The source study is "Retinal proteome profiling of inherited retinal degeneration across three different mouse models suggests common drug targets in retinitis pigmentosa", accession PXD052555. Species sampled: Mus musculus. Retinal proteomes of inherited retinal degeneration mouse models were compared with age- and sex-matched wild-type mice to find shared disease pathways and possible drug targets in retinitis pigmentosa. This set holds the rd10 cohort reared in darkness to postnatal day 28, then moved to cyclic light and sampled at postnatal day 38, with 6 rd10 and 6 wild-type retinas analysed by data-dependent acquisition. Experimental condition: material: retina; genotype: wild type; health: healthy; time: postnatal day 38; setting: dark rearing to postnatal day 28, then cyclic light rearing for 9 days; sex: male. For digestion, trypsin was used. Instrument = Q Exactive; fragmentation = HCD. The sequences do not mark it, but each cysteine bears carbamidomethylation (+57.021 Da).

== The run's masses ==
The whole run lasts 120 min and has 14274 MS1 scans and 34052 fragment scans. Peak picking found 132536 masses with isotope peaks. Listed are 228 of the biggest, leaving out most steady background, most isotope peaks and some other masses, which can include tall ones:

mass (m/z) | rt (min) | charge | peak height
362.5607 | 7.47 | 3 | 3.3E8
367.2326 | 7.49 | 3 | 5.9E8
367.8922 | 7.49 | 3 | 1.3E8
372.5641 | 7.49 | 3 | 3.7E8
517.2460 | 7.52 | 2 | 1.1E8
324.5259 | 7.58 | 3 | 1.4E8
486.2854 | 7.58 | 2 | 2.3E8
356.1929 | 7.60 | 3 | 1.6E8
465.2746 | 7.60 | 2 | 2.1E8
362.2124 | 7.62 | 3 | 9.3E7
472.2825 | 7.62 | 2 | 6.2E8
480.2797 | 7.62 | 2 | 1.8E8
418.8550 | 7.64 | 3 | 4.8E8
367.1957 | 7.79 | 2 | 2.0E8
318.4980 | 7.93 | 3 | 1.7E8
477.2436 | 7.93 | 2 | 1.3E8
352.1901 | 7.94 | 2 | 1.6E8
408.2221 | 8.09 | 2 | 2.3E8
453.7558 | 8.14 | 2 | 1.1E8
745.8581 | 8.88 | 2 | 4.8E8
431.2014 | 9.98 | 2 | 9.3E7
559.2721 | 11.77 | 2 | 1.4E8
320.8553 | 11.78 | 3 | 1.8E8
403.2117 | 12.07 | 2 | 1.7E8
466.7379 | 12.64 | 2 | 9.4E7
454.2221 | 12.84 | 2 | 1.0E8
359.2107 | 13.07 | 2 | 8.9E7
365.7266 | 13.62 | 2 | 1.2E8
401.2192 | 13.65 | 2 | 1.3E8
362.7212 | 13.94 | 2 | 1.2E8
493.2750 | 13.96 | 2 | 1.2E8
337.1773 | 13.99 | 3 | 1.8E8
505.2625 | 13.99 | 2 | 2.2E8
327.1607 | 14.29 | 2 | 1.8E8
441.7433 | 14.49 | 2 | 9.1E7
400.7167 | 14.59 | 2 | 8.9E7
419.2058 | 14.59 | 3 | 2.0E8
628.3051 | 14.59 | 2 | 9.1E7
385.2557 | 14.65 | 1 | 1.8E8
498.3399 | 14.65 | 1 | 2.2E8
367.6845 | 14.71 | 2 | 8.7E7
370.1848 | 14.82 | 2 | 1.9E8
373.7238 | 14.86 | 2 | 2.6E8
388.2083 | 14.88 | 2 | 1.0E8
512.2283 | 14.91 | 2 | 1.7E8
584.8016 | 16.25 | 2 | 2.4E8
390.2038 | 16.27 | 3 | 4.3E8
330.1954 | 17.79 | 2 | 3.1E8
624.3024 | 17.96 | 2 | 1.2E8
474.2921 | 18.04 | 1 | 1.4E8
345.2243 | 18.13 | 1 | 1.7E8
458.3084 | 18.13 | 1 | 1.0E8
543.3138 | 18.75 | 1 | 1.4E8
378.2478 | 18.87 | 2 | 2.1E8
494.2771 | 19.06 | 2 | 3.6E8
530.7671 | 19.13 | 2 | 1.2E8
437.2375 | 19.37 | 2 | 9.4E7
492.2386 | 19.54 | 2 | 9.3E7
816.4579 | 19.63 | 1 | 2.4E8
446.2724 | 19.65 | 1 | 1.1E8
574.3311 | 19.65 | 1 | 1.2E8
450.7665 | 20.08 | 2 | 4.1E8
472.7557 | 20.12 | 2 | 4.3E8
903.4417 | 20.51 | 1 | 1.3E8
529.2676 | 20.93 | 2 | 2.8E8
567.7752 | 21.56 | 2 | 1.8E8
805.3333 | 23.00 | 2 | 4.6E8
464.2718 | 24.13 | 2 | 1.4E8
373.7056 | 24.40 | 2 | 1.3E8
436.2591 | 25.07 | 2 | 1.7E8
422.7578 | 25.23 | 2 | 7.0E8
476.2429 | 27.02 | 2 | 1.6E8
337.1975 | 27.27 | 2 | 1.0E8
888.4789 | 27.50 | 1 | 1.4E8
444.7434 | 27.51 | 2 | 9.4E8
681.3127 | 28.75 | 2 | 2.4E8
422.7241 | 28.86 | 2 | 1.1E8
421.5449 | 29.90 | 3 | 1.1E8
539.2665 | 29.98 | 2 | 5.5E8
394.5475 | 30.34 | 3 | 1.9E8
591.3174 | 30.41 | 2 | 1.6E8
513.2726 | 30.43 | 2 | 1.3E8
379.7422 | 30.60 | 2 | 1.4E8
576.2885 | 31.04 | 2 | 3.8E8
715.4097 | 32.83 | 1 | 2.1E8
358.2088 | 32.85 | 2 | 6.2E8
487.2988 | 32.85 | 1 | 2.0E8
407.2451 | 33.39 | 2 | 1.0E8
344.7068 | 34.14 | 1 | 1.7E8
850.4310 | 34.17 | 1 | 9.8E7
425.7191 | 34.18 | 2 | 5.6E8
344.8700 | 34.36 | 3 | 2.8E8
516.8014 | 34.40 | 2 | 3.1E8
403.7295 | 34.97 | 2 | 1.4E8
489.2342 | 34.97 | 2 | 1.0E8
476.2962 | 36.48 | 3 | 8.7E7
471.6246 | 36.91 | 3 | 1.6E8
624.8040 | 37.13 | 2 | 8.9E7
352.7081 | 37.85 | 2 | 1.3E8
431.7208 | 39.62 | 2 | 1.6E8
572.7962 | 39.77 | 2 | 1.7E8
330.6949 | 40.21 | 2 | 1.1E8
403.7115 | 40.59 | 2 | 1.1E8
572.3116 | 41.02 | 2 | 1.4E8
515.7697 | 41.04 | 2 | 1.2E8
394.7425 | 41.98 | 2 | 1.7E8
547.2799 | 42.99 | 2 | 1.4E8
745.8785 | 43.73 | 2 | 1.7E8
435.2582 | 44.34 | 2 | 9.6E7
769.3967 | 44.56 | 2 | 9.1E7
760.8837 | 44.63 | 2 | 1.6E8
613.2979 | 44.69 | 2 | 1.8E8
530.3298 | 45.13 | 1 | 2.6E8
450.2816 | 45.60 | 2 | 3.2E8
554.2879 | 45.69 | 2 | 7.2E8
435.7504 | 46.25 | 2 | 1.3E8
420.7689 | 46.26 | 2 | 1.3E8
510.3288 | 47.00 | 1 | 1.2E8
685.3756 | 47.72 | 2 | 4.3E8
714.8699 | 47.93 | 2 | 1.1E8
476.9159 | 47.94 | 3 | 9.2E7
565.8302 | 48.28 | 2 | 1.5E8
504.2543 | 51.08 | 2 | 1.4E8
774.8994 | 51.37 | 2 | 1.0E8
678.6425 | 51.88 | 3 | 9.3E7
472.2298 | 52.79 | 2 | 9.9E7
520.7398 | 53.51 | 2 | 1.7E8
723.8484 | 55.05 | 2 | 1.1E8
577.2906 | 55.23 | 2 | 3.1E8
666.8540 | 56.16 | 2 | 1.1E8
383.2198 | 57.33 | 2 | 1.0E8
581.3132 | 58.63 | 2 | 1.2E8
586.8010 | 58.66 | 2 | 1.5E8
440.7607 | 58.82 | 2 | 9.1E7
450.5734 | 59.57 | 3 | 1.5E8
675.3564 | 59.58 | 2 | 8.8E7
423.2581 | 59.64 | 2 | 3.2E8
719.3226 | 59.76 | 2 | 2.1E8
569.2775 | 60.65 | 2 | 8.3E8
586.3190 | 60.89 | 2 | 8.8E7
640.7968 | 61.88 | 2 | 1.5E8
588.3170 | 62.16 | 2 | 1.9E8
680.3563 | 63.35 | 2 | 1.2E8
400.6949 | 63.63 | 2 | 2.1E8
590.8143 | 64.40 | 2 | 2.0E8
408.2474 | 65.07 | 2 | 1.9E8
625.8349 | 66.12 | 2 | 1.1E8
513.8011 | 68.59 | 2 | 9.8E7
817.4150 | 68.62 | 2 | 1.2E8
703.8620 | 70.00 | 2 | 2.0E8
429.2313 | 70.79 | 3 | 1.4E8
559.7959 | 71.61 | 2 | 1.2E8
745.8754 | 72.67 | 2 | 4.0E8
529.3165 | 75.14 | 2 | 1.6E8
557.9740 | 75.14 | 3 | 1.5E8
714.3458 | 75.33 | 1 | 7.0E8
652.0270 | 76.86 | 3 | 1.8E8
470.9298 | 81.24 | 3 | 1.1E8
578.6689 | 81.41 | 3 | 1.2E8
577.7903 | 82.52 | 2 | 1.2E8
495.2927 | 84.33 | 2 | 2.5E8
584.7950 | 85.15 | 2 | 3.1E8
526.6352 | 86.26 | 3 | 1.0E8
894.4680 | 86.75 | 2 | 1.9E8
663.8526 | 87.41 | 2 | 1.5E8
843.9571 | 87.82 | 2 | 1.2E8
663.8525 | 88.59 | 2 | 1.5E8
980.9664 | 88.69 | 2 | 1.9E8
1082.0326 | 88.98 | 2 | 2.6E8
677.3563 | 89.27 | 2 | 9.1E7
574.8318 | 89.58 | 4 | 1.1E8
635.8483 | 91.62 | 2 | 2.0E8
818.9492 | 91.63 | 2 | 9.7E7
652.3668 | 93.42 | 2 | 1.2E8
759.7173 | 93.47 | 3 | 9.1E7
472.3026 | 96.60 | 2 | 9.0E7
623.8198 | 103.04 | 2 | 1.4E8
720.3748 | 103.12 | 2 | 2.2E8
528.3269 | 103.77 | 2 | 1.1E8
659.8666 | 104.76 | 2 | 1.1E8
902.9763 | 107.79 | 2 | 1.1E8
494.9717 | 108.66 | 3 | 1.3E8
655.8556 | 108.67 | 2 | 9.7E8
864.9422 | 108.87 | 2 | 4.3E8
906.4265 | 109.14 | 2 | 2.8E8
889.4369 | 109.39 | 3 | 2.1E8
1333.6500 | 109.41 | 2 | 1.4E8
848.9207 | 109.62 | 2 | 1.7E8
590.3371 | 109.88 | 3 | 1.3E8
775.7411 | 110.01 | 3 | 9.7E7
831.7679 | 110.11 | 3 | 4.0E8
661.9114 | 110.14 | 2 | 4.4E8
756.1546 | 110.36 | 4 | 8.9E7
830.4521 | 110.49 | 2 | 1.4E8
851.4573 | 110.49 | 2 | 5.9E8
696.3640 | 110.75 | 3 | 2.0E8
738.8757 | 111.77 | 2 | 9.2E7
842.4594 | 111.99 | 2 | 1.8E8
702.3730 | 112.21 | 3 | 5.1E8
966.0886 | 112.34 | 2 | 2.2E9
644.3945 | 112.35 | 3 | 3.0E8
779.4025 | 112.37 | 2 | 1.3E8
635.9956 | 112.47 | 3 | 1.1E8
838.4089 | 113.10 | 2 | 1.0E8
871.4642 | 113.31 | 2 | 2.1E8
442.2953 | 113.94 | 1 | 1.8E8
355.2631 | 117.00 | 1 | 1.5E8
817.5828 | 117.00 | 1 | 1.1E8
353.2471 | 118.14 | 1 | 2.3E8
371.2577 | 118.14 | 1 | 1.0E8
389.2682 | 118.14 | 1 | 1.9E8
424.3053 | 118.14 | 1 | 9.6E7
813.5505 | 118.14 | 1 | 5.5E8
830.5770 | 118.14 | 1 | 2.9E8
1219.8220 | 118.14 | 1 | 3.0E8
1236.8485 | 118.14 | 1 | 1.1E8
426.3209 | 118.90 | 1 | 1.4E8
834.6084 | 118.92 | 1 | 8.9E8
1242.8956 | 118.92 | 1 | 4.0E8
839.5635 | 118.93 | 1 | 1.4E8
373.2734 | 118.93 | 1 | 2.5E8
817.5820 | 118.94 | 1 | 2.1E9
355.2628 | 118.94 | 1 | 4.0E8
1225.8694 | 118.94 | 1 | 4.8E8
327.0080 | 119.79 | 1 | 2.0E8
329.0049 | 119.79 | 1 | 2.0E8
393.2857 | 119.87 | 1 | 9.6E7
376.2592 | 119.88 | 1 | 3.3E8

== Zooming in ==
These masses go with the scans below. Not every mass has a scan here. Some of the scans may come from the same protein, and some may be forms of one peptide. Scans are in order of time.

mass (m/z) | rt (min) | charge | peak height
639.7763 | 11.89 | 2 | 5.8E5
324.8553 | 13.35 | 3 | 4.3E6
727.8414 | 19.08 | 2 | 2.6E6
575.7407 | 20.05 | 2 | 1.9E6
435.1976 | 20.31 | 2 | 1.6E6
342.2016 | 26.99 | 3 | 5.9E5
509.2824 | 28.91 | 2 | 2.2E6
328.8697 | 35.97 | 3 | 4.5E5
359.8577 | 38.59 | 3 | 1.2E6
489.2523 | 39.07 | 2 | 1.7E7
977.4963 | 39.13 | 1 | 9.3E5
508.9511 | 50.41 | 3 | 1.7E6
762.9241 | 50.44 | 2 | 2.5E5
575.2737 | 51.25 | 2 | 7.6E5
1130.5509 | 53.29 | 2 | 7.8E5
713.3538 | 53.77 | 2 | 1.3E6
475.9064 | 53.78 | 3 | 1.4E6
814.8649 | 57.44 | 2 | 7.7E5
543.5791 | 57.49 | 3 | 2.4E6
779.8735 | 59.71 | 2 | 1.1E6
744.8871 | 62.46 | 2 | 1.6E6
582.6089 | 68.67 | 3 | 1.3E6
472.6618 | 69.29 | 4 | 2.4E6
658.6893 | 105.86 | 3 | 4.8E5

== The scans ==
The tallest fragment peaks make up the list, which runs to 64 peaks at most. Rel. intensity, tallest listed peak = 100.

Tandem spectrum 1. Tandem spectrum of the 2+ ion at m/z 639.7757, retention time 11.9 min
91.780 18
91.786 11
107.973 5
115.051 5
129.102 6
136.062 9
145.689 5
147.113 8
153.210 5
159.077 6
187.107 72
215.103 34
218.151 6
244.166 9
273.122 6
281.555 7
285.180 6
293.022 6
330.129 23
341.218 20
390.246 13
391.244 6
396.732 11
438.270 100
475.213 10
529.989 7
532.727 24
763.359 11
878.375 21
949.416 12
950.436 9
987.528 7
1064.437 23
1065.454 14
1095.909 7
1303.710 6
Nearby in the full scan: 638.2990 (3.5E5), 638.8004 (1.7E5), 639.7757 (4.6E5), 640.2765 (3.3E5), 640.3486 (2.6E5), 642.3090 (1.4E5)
Matched peaks:
147.113: y1 +K
390.246: y3 +SR
763.359: y6 +EED
878.375: y7 +D
949.416: y8 +A
475.213: y8 2+
1064.437: y9 +D
532.727: y9 2+
215.103: b2 +DV
330.129: b3 +D
129.102: y1-H2O
187.107: a2
Potential peptides:
#1 DVDADEEDSRK (0.99)
Protein: Eukaryotic translation initiation factor 2 subunit 2 (Eif2s2, Q99L45)

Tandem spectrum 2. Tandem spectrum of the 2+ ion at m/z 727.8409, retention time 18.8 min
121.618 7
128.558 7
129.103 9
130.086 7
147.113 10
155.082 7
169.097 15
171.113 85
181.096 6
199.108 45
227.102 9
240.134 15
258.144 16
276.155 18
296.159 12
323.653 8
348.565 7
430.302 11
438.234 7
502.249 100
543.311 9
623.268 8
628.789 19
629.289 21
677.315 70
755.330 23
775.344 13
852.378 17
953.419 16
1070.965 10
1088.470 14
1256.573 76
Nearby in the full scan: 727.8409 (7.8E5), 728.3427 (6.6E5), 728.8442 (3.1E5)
Matched peaks:
147.113: y1 +K
276.155: y2 +E
502.249: y4 +PE
775.344: y7 +ASD
1256.573: y12
628.789: y12 2+
677.315: y13 2+ +P
199.108: b2 +TP
296.159: b3 +P
438.234: b5 +AA
129.103: y1-H2O
130.086: y1-NH3
258.144: y2-H2O
181.096: b2-H2O
171.113: a2
169.097: PA internal
227.102: PE internal
240.134: PAA internal
629.289: y12 2+ isotope
Potential peptides:
#1 TPPAANQASDPEEK (0.99)
Protein: Purkinje cell protein 4-like protein 1 (Pcp4l1, Q6W8Q3)

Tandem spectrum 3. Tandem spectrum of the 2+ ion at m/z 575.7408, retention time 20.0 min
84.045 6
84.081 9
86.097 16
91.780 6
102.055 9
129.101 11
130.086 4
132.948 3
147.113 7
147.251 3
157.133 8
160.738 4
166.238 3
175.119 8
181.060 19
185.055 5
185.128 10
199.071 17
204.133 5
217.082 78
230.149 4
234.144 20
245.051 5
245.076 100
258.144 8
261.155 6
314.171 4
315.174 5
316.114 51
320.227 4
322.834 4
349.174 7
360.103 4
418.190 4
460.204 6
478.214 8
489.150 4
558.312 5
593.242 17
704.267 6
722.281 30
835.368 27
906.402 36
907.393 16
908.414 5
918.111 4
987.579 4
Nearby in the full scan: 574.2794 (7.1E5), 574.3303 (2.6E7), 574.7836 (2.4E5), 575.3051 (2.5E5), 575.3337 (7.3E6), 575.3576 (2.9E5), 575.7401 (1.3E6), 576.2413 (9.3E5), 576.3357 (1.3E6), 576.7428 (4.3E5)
Matched peaks:
147.113: y1 +K
234.144: y2 +S
349.174: y3 +D
478.214: y4 +E
593.242: y5 +D
722.281: y6 +E
835.368: y7 +L
418.190: y7 2+
906.402: y8 +A
245.076: b2 +DE
316.114: b3 +A
129.101: y1-H2O
130.086: y1-NH3
460.204: y4-H2O
704.267: y6-H2O
217.082: a2
157.133: AL-CO internal
185.128: AL internal
314.171: EAL internal
360.103: DED internal
489.150: EDED internal
84.045: imm(E-H2O)
84.081: imm(K-NH3)
86.097: imm(L/I)
102.055: imm(E)
Potential peptides:
#1 DEALEDEDSK (0.99)
Protein: Eukaryotic translation initiation factor 2 subunit 2 (Eif2s2, Q99L45)

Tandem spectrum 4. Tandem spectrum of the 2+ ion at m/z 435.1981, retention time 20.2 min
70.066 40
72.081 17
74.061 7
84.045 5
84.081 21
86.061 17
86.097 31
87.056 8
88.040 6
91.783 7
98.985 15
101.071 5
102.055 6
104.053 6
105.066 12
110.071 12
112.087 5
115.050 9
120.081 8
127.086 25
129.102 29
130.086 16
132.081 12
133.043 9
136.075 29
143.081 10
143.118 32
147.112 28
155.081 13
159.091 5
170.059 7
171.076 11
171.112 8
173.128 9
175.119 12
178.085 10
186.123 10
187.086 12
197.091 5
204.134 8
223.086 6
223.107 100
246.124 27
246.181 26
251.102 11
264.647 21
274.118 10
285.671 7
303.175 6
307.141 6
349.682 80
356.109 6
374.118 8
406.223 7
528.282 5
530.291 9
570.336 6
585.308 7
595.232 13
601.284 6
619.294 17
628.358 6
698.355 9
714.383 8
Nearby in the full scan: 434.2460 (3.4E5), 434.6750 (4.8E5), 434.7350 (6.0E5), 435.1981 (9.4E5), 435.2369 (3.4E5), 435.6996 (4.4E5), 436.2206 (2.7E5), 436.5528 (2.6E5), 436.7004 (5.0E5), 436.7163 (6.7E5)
Matched peaks:
147.112: y1 +K
246.181: y2 +V
619.294: y5 +EED
251.102: b2 +SY
129.102: y1-H2O
130.086: y1-NH3
601.284: y5-H2O
223.107: a2
356.109: EED-H2O internal
374.118: EED internal
72.081: imm(V)
84.045: imm(E-H2O)
84.081: imm(K-NH3)
88.040: imm(D)
102.055: imm(E)
136.075: imm(Y)
Potential peptides:
#1 SYEEDVK (0.95)
Protein: Phakinin (Bfsp2, Q6NVD9)

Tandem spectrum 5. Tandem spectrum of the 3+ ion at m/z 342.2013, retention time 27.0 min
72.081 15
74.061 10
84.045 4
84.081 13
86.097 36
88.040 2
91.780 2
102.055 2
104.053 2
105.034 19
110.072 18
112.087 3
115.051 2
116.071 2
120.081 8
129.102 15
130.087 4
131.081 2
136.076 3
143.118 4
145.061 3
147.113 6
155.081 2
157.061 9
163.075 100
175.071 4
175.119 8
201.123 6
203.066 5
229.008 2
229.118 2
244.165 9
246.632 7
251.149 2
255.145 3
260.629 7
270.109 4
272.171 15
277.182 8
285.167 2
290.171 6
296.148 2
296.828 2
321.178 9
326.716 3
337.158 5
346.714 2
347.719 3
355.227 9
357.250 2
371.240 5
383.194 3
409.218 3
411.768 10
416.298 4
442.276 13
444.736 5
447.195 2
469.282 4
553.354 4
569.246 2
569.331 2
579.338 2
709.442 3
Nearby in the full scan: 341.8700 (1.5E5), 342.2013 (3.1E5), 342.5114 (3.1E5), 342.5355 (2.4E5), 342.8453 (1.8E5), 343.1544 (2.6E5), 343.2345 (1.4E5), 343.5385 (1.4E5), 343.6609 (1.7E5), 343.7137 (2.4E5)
Matched peaks:
147.113: y1 +K
74.061: y1 2+
416.298: y3 +LR
553.354: y4 +H
277.182: y4 2+
326.716: y5 2+ +V
709.442: y6 +G
355.227: y6 2+
411.768: y7 2+ +L
469.282: y8 2+ +D
203.066: b2 +SD
129.102: y1-H2O
130.087: y1-NH3
346.714: y6-NH3 2+
296.148: b6-H2O 2+
175.071: a2
72.081: imm(V)
84.081: imm(K-NH3)
86.097: imm(L/I)
88.040: imm(D)
110.072: imm(H)
112.087: imm(R-NH3)
Potential peptides:
#1 SDLGVHLRK (0.99)
Protein: Transcriptional repressor CTCF (Ctcf, Q61164)

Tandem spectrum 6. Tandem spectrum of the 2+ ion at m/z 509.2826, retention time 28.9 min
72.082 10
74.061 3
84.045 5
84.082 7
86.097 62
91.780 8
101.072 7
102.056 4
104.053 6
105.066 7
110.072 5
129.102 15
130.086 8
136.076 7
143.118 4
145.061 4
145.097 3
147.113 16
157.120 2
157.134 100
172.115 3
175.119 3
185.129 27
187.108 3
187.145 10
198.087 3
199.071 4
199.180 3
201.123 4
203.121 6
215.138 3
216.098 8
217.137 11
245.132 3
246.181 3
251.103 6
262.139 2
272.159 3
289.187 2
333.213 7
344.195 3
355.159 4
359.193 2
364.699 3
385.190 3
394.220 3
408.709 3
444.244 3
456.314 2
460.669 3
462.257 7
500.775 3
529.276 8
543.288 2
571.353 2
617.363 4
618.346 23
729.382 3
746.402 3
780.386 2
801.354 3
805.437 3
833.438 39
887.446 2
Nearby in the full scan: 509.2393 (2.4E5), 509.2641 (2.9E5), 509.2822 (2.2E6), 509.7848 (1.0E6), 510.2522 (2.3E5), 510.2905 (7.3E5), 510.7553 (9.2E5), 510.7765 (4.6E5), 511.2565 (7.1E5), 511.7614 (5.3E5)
Matched peaks:
147.113: y1 +K
246.181: y2 +V
333.213: y3 +S
462.257: y4 +E
618.346: y6 +GV
746.402: y7 +Q
833.438: y8 +S
185.129: b2 +AI
272.159: b3 +S
129.102: y1-H2O
130.086: y1-NH3
444.244: y4-H2O
729.382: y7-NH3
364.699: y7-H2O 2+
408.709: y8-NH3 2+
157.134: a2
187.108: SV internal
198.087: SQ-H2O internal
201.123: IS internal
216.098: SQ internal
72.082: imm(V)
84.045: imm(E-H2O)
84.082: imm(K-NH3)
86.097: imm(L/I)
101.072: imm(Q)
102.056: imm(E)
Potential peptides:
#1 AISQGVESVK (0.99)
Protein: Mitochondrial import inner membrane translocase subunit TIM44 (Timm44, O35857)

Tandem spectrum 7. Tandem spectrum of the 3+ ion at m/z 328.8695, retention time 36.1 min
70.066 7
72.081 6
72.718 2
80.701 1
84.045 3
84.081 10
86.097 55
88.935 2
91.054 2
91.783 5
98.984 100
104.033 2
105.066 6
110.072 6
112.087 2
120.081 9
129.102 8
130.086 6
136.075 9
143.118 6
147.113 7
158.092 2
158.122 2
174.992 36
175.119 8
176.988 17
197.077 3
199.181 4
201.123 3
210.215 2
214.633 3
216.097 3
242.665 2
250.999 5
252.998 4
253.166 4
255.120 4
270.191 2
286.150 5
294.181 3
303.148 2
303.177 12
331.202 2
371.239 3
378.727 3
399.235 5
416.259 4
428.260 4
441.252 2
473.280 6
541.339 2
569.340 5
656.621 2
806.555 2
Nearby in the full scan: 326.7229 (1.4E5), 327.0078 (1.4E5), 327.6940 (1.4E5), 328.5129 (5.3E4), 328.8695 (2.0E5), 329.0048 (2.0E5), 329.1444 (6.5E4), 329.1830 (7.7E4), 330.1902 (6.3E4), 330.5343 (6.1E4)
Matched peaks:
175.119: y1 +R
303.177: y2 +Q
416.259: y3 +I
473.280: y4 +G
270.191: b2 +LR
399.235: b3 +E
569.340: b5 +LG
158.092: y1-NH3
286.150: y2-NH3
253.166: b2-NH3
371.239: a3
84.045: imm(E-H2O)
86.097: imm(L/I)
112.087: imm(R-NH3)
Potential peptides:
#1 LRELGIQR (0.99)
Protein: Nuclear protein MDM1 (Mdm1, Q9D067)

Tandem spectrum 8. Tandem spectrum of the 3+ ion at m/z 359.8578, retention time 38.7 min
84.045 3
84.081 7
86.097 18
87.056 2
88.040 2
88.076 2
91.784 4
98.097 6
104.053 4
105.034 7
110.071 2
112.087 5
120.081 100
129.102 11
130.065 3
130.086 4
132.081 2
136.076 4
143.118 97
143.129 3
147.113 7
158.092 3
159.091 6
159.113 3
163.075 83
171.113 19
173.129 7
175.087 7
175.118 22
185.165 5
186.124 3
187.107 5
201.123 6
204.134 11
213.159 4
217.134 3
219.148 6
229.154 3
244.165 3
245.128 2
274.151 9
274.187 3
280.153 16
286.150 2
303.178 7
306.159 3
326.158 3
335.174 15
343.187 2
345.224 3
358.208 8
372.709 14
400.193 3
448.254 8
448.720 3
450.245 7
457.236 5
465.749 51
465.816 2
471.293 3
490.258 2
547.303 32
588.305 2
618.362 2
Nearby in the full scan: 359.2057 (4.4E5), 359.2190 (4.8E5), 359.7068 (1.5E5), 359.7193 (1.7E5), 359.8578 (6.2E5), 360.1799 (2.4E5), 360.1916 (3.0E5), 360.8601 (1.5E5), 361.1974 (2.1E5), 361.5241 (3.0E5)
Matched peaks:
175.118: y1 +R
274.187: y2 +V
345.224: y3 +A
588.305: y5 +EN
372.709: y6 2+ +R
465.749: y7 2+ +W
490.258: b3 +FWR
158.092: y1-NH3
457.236: y7-NH3 2+
306.159: a2
400.193: REN internal
84.045: imm(E-H2O)
87.056: imm(N)
112.087: imm(R-NH3)
120.081: imm(F)
159.091: imm(W)
Potential peptides:
#1 FWRENAVR (0.99)
Protein: V-type proton ATPase subunit H (Atp6v1h, Q8BVE3)

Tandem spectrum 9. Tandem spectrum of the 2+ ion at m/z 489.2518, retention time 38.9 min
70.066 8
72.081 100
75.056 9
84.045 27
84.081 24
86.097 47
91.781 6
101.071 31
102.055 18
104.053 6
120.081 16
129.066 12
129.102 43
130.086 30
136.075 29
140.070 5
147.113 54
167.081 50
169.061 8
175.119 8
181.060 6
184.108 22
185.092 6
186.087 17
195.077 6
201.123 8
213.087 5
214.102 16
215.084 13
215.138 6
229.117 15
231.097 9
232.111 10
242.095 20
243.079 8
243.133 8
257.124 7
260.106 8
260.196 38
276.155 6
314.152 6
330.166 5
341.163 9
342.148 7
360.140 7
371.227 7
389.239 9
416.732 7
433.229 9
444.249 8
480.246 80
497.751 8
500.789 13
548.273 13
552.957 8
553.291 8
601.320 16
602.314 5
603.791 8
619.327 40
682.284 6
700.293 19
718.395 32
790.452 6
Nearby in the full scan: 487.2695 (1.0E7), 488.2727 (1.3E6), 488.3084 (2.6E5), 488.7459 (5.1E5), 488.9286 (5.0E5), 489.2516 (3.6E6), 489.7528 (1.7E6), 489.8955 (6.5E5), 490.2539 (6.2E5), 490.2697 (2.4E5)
Matched peaks:
147.113: y1 +K
260.196: y2 +L
389.239: y3 +E
619.327: y5 +ET
718.395: y6 +V
260.106: b2 +QM
129.102: y1-H2O
130.086: y1-NH3
371.227: y3-H2O
601.320: y5-H2O
242.095: b2-H2O
243.079: b2-NH3
341.163: b3-H2O
342.148: b3-NH3
700.293: b6-H2O
101.071: a1
232.111: a2
480.246: precursor-H2O 2+
201.123: VE-CO internal
213.087: ET-H2O internal
215.138: EL-CO internal
229.117: VE internal
231.097: ET internal
243.133: EL internal
330.166: VET internal
360.140: ETE internal
72.081: imm(V)
84.045: imm(E-H2O)
84.081: imm(K-NH3)
86.097: imm(L/I)
102.055: imm(E)
104.053: imm(M)
Potential peptides:
#1 QMVETELK (0.99)
Protein: 14-3-3 protein epsilon (Ywhae, P62259)

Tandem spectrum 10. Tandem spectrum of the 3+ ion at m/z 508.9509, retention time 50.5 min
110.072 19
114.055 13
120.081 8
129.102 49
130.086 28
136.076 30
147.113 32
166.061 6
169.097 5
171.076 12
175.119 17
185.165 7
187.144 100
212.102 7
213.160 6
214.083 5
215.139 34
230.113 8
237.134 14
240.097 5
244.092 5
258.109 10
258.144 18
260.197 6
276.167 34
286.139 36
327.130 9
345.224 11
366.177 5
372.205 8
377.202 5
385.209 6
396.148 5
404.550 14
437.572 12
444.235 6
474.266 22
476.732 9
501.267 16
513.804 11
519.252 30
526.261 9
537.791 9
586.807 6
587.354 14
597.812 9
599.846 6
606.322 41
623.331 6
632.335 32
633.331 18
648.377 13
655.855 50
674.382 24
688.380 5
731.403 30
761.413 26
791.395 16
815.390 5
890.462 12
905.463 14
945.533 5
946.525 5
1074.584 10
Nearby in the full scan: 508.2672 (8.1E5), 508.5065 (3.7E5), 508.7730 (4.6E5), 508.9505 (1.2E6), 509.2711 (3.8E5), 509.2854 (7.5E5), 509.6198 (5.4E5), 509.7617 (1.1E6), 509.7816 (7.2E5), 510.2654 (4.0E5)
Matched peaks:
147.113: y1 +K
260.197: y2 +L
945.533: y8
1074.584: y9 +E
537.791: y9 2+
606.322: y10 2+ +H
404.550: y10 3+
655.855: y11 2+ +V
437.572: y11 3+
215.139: b2 +TI
597.812: b10 2+
633.331: b11 2+ +A
129.102: y1-H2O
130.086: y1-NH3
187.144: a2
366.177: VHE internal
110.072: imm(H)
Potential peptides:
#1 TIVHESERLEALK (0.99)
Protein: COP9 signalosome complex subunit 4 (Cops4, O88544)

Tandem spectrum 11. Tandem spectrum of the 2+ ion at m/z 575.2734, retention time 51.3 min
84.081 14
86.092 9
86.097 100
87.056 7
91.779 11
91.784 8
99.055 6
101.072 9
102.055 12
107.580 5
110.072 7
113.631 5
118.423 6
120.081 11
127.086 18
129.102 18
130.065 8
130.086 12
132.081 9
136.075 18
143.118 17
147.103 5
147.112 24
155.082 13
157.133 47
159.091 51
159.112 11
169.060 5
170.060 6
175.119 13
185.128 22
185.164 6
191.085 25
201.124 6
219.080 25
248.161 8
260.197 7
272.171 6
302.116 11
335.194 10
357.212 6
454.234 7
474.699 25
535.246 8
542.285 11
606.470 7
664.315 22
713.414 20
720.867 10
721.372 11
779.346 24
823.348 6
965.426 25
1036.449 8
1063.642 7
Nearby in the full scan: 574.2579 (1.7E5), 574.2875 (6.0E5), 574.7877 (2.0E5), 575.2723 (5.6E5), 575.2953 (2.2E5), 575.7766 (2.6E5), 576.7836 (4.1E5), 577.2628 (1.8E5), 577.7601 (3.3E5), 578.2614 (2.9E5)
Matched peaks:
147.112: y1 +K
248.161: y2 +T
335.194: y3 +S
664.315: y6 +AEE
779.346: y7 +D
965.426: y8 +W
1036.449: y9 +A
185.128: b2 +LA
129.102: y1-H2O
130.086: y1-NH3
474.699: y8-NH3 2+
157.133: a2
302.116: WD internal
84.081: imm(K-NH3)
86.097: imm(L/I)
102.055: imm(E)
159.091: imm(W)
Potential peptides:
#1 LAWDAEESTK (0.99)
Protein: Nuclear protein MDM1 (Mdm1, Q9D067)

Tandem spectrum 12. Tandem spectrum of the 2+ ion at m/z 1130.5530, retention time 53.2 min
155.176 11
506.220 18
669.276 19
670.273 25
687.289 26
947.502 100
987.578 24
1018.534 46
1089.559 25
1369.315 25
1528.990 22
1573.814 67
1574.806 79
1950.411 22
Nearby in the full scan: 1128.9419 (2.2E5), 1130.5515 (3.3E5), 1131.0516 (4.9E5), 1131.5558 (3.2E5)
Matched peaks:
947.502: y9
1018.534: y10 +A
1089.559: y11 +A
1573.814: y16
687.289: b7
669.276: b7-H2O
670.273: b7-NH3
1574.806: y16 isotope
Potential peptides:
#1 GSELGNEPASQTAAPSTTSEVVK (0.60)
#2 other (0.40)
Protein: Membrane-associated phosphatidylinositol transfer protein 1 (Pitpnm1, O35954), if the peptide is right

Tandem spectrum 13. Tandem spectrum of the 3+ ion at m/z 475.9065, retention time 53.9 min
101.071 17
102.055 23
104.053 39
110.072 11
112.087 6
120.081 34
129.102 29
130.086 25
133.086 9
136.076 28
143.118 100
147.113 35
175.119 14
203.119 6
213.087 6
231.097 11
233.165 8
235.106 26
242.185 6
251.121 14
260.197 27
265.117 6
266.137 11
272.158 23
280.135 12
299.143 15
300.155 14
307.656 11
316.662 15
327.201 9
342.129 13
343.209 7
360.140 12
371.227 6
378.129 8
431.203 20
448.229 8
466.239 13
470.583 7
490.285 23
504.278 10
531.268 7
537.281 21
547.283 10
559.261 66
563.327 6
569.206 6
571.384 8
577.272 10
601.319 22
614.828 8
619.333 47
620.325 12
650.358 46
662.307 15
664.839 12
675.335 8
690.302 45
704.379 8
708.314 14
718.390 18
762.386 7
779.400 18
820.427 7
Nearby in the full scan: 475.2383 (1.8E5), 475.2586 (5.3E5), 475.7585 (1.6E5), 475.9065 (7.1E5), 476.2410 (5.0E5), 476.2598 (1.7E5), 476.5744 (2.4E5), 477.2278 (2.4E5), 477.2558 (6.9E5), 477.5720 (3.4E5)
Against scan 9, this peptide measures about 448.21 Da heavier. Shared peaks include scan 9's y1, y2, y5 and y6. Moved by the same mass: scan 9's b2 to 708.314 (b5 here).
Matched peaks:
147.113: y1 +K
260.197: y2 +L
490.285: y4 +TE
619.333: y5 +E
718.390: y6 +V
577.272: b4
708.314: b5 +M
129.102: y1-H2O
130.086: y1-NH3
242.185: y2-H2O
371.227: y3-H2O
601.319: y5-H2O
431.203: b3-H2O
559.261: b4-H2O
280.135: b4-H2O 2+
690.302: b5-H2O
102.055: a1
265.117: a2
213.087: ET-H2O internal
231.097: ET internal
342.129: ETE-H2O internal
360.140: ETE internal
448.229: YRQ internal
101.071: imm(Q)
104.053: imm(M)
112.087: imm(R-NH3)
136.076: imm(Y)
Potential peptides:
#1 EYRQMVETELK (0.99)
Protein: 14-3-3 protein epsilon (Ywhae, P62259)

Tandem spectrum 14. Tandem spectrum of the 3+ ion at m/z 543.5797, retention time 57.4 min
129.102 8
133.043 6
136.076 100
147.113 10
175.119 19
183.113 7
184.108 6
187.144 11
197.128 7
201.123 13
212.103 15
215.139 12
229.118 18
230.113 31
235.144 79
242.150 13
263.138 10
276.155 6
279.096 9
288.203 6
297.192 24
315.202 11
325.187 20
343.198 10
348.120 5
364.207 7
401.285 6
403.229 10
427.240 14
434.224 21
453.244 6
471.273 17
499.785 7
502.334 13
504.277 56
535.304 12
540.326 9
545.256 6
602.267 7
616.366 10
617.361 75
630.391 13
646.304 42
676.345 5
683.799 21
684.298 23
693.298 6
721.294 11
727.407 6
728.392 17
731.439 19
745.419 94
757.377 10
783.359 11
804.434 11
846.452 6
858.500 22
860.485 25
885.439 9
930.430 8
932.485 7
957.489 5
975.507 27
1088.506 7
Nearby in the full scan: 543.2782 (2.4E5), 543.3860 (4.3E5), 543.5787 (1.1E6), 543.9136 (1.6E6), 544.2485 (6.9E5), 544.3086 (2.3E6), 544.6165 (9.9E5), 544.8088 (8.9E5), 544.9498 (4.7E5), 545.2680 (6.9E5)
Matched peaks:
147.113: y1 +K
276.155: y2 +E
434.224: y4 +TG
646.304: y6 +PD
783.359: y7 +H
930.430: y8 +F
1088.506: y10 +SA
602.267: y11 2+ +D
683.799: y12 2+ +Y
263.138: b2 +YV
129.102: y1-H2O
235.144: a2
136.076: imm(Y)
684.298: y12 2+ isotope
Potential peptides:
#1 YVYDSAFHPDTGEK (0.99)
Protein: Sideroflexin-3 (Sfxn3, Q91V61)

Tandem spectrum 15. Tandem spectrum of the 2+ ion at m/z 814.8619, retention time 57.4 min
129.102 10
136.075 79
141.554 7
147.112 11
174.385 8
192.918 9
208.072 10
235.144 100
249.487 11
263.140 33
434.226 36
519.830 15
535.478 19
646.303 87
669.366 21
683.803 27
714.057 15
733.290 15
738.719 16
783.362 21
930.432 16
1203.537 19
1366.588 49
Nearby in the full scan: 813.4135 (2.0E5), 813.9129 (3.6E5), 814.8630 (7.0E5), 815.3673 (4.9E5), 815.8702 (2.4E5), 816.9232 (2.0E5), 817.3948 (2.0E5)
The same neutral mass as scan 14, in a different charge state and at about the same time. Shared peaks include scan 14's b2, y1, y4, y6, y7, y8 and y12 2+.
Matched peaks:
147.112: y1 +K
434.226: y4 +TGE
646.303: y6 +PD
783.362: y7 +H
930.432: y8 +F
1203.537: y11 +DSA
1366.588: y12 +Y
683.803: y12 2+
263.140: b2 +YV
129.102: y1-H2O
235.144: a2
136.075: imm(Y)
Potential peptides:
#1 YVYDSAFHPDTGEK (0.99)
Protein: Sideroflexin-3 (Sfxn3, Q91V61)

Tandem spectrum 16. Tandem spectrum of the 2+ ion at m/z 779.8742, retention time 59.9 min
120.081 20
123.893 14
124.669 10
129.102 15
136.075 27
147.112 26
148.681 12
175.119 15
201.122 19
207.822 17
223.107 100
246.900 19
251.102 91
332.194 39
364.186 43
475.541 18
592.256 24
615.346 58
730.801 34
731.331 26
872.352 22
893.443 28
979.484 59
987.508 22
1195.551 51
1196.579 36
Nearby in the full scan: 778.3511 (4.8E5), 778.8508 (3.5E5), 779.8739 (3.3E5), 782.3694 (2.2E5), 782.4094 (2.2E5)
Matched peaks:
147.112: y1 +K
332.194: y3 +GQ
615.346: y6 +PSV
979.484: y9 +SYN
1195.551: y11 +SE
251.102: b2 +SY
364.186: b3 +L
129.102: y1-H2O
223.107: a2
201.122: LS internal
136.075: imm(Y)
Potential peptides:
#1 SYLSESYNPSVGQK (0.90)
Protein: Nuclear protein MDM1 (Mdm1, Q9D067)

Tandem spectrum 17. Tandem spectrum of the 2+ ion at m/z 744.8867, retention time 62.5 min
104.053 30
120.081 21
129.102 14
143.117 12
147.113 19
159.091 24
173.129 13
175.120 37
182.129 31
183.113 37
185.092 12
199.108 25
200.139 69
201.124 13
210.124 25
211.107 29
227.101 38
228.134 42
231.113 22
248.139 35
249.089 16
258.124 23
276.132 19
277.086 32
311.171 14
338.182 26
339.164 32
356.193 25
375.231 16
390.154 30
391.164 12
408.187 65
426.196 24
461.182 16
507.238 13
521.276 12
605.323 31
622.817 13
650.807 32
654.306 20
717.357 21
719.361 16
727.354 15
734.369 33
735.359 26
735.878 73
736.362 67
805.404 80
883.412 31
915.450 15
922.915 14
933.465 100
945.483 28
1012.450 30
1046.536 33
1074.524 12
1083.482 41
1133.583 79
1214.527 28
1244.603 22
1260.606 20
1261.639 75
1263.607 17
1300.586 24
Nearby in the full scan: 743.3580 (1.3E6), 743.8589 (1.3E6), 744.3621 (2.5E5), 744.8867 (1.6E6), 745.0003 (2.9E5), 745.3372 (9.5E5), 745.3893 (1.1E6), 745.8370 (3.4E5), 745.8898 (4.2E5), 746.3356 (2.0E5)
Matched peaks:
175.120: y1 +R
375.231: y3 +SL
605.323: y5 +TE
734.369: y6 +E
805.404: y7 +A
933.465: y8 +Q
1046.536: y9 +L
1133.583: y10 +S
1261.639: y11 +Q
228.134: b2 +QV
356.193: b3 +Q
915.450: y8-H2O
1244.603: y11-NH3
622.817: y11-NH3 2+
210.124: b2-H2O
211.107: b2-NH3
338.182: b3-H2O
339.164: b3-NH3
426.196: b4-NH3
200.139: a2
735.878: precursor-H2O 2+
173.129: SL-CO internal
183.113: SL-H2O internal
201.124: SL internal
Potential peptides:
#1 QVQSLQAETESLR (0.99)
Protein: Phakinin (Bfsp2, Q6NVD9)

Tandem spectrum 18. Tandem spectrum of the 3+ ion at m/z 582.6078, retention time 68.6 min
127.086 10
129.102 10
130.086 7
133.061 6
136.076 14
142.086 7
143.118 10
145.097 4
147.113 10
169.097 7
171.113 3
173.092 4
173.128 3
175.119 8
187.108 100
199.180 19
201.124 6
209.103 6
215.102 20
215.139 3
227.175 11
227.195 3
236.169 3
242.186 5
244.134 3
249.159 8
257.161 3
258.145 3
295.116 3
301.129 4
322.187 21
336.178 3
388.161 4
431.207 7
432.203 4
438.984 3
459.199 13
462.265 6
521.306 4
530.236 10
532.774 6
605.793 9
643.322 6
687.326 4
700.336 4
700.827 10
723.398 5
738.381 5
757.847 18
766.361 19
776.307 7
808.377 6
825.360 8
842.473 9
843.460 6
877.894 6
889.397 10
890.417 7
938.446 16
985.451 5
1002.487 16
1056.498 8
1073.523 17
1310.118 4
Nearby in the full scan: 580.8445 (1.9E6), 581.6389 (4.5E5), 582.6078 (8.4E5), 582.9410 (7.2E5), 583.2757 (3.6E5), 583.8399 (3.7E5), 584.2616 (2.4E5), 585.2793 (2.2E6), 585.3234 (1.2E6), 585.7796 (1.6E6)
Matched peaks:
133.061: y1 +N
889.397: y7
1002.487: y8 +L
1073.523: y9 +A
605.793: y10 2+ +H
687.326: y11 2+ +Y
766.361: y13 2+ +AS
215.102: b2 +DV
985.451: y8-NH3
1056.498: y9-NH3
757.847: y13-NH3 2+
187.108: a2
258.145: a3
143.118: VA-CO internal
171.113: VA internal
199.180: LL-CO internal
209.103: HA internal
227.175: LL internal
301.129: YH internal
322.187: HAL internal
388.161: SYH internal
459.199: ASYH internal
136.076: imm(Y)
Potential peptides:
#1 DVASYHALLDREENN (0.99)
Protein: Phakinin (Bfsp2, Q6NVD9)

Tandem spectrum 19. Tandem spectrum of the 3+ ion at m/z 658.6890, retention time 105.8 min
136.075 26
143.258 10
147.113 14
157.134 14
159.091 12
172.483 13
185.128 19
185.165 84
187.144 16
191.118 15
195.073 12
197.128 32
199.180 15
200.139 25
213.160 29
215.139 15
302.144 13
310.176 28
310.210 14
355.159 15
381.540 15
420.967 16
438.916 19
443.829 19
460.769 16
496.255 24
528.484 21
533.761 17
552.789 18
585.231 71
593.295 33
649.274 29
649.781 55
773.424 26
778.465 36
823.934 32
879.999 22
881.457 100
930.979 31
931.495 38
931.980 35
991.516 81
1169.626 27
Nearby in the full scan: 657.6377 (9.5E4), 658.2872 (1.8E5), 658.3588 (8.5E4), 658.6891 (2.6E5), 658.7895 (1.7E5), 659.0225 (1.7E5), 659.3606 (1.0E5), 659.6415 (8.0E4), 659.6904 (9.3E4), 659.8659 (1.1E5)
Matched peaks:
147.113: y1 +K
310.176: y2 +Y
593.295: y5 +PGE
773.424: y14 2+
823.934: y15 2+ +T
881.457: y16 2+ +D
930.979: y17 2+ +V
213.160: b2 +IV
185.165: a2
136.075: imm(Y)
Potential peptides:
#1 IVDTIDIVRDAVAPGEYK (0.90)
Protein: Membrane-associated phosphatidylinositol transfer protein 1 (Pitpnm1, O35954)

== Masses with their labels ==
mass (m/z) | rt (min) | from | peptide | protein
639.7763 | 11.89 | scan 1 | DVDADEEDSRK | Eif2s2
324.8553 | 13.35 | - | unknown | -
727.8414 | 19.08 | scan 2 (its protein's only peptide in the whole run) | TPPAANQASDPEEK | Pcp4l1 (rests on one peptide)
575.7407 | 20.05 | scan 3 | DEALEDEDSK | Eif2s2
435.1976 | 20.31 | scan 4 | SYEEDVK | Bfsp2
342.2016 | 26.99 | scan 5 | SDLGVHLRK | Ctcf
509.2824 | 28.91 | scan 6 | AISQGVESVK | Timm44
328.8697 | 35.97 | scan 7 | LRELGIQR | Mdm1
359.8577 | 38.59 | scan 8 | FWRENAVR | Atp6v1h
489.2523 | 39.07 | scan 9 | QMVETELK | Ywhae
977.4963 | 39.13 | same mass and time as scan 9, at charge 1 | QMVETELK | Ywhae
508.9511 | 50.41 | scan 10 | TIVHESERLEALK | Cops4
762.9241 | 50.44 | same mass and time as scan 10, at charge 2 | TIVHESERLEALK | Cops4
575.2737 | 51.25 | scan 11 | LAWDAEESTK | Mdm1
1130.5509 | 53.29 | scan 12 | GSELGNEPASQTAAPSTTSEVVK (uncertain) | Pitpnm1, if the peptide is right
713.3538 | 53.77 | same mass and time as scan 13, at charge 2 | EYRQMVETELK | Ywhae
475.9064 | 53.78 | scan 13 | EYRQMVETELK | Ywhae
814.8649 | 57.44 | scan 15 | YVYDSAFHPDTGEK | Sfxn3
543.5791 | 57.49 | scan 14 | YVYDSAFHPDTGEK | Sfxn3
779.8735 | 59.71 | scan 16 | SYLSESYNPSVGQK | Mdm1
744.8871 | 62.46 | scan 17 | QVQSLQAETESLR | Bfsp2
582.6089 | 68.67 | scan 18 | DVASYHALLDREENN | Bfsp2
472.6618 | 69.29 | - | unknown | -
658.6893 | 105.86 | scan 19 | IVDTIDIVRDAVAPGEYK | Pitpnm1

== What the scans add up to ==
- Scans 1 and 3: 2 peptides of Eukaryotic translation initiation factor 2 subunit 2 (Eif2s2, Q99L45). These scans cover residues 53-63 and 143-152 of its 331 residues.
- Scans 4, 17 and 18: 3 peptides of Phakinin (Bfsp2, Q6NVD9). These scans cover residues 241-247, 328-340 and 402-416 of its 416 residues.
- Scans 7, 11 and 16: 3 peptides of Nuclear protein MDM1 (Mdm1, Q9D067). These scans cover residues 20-33, 443-452 and 515-522 of its 708 residues.
- Scans 9 and 13: 2 peptides of 14-3-3 protein epsilon (Ywhae, P62259). These scans cover residues 84-94 of its 255 residues.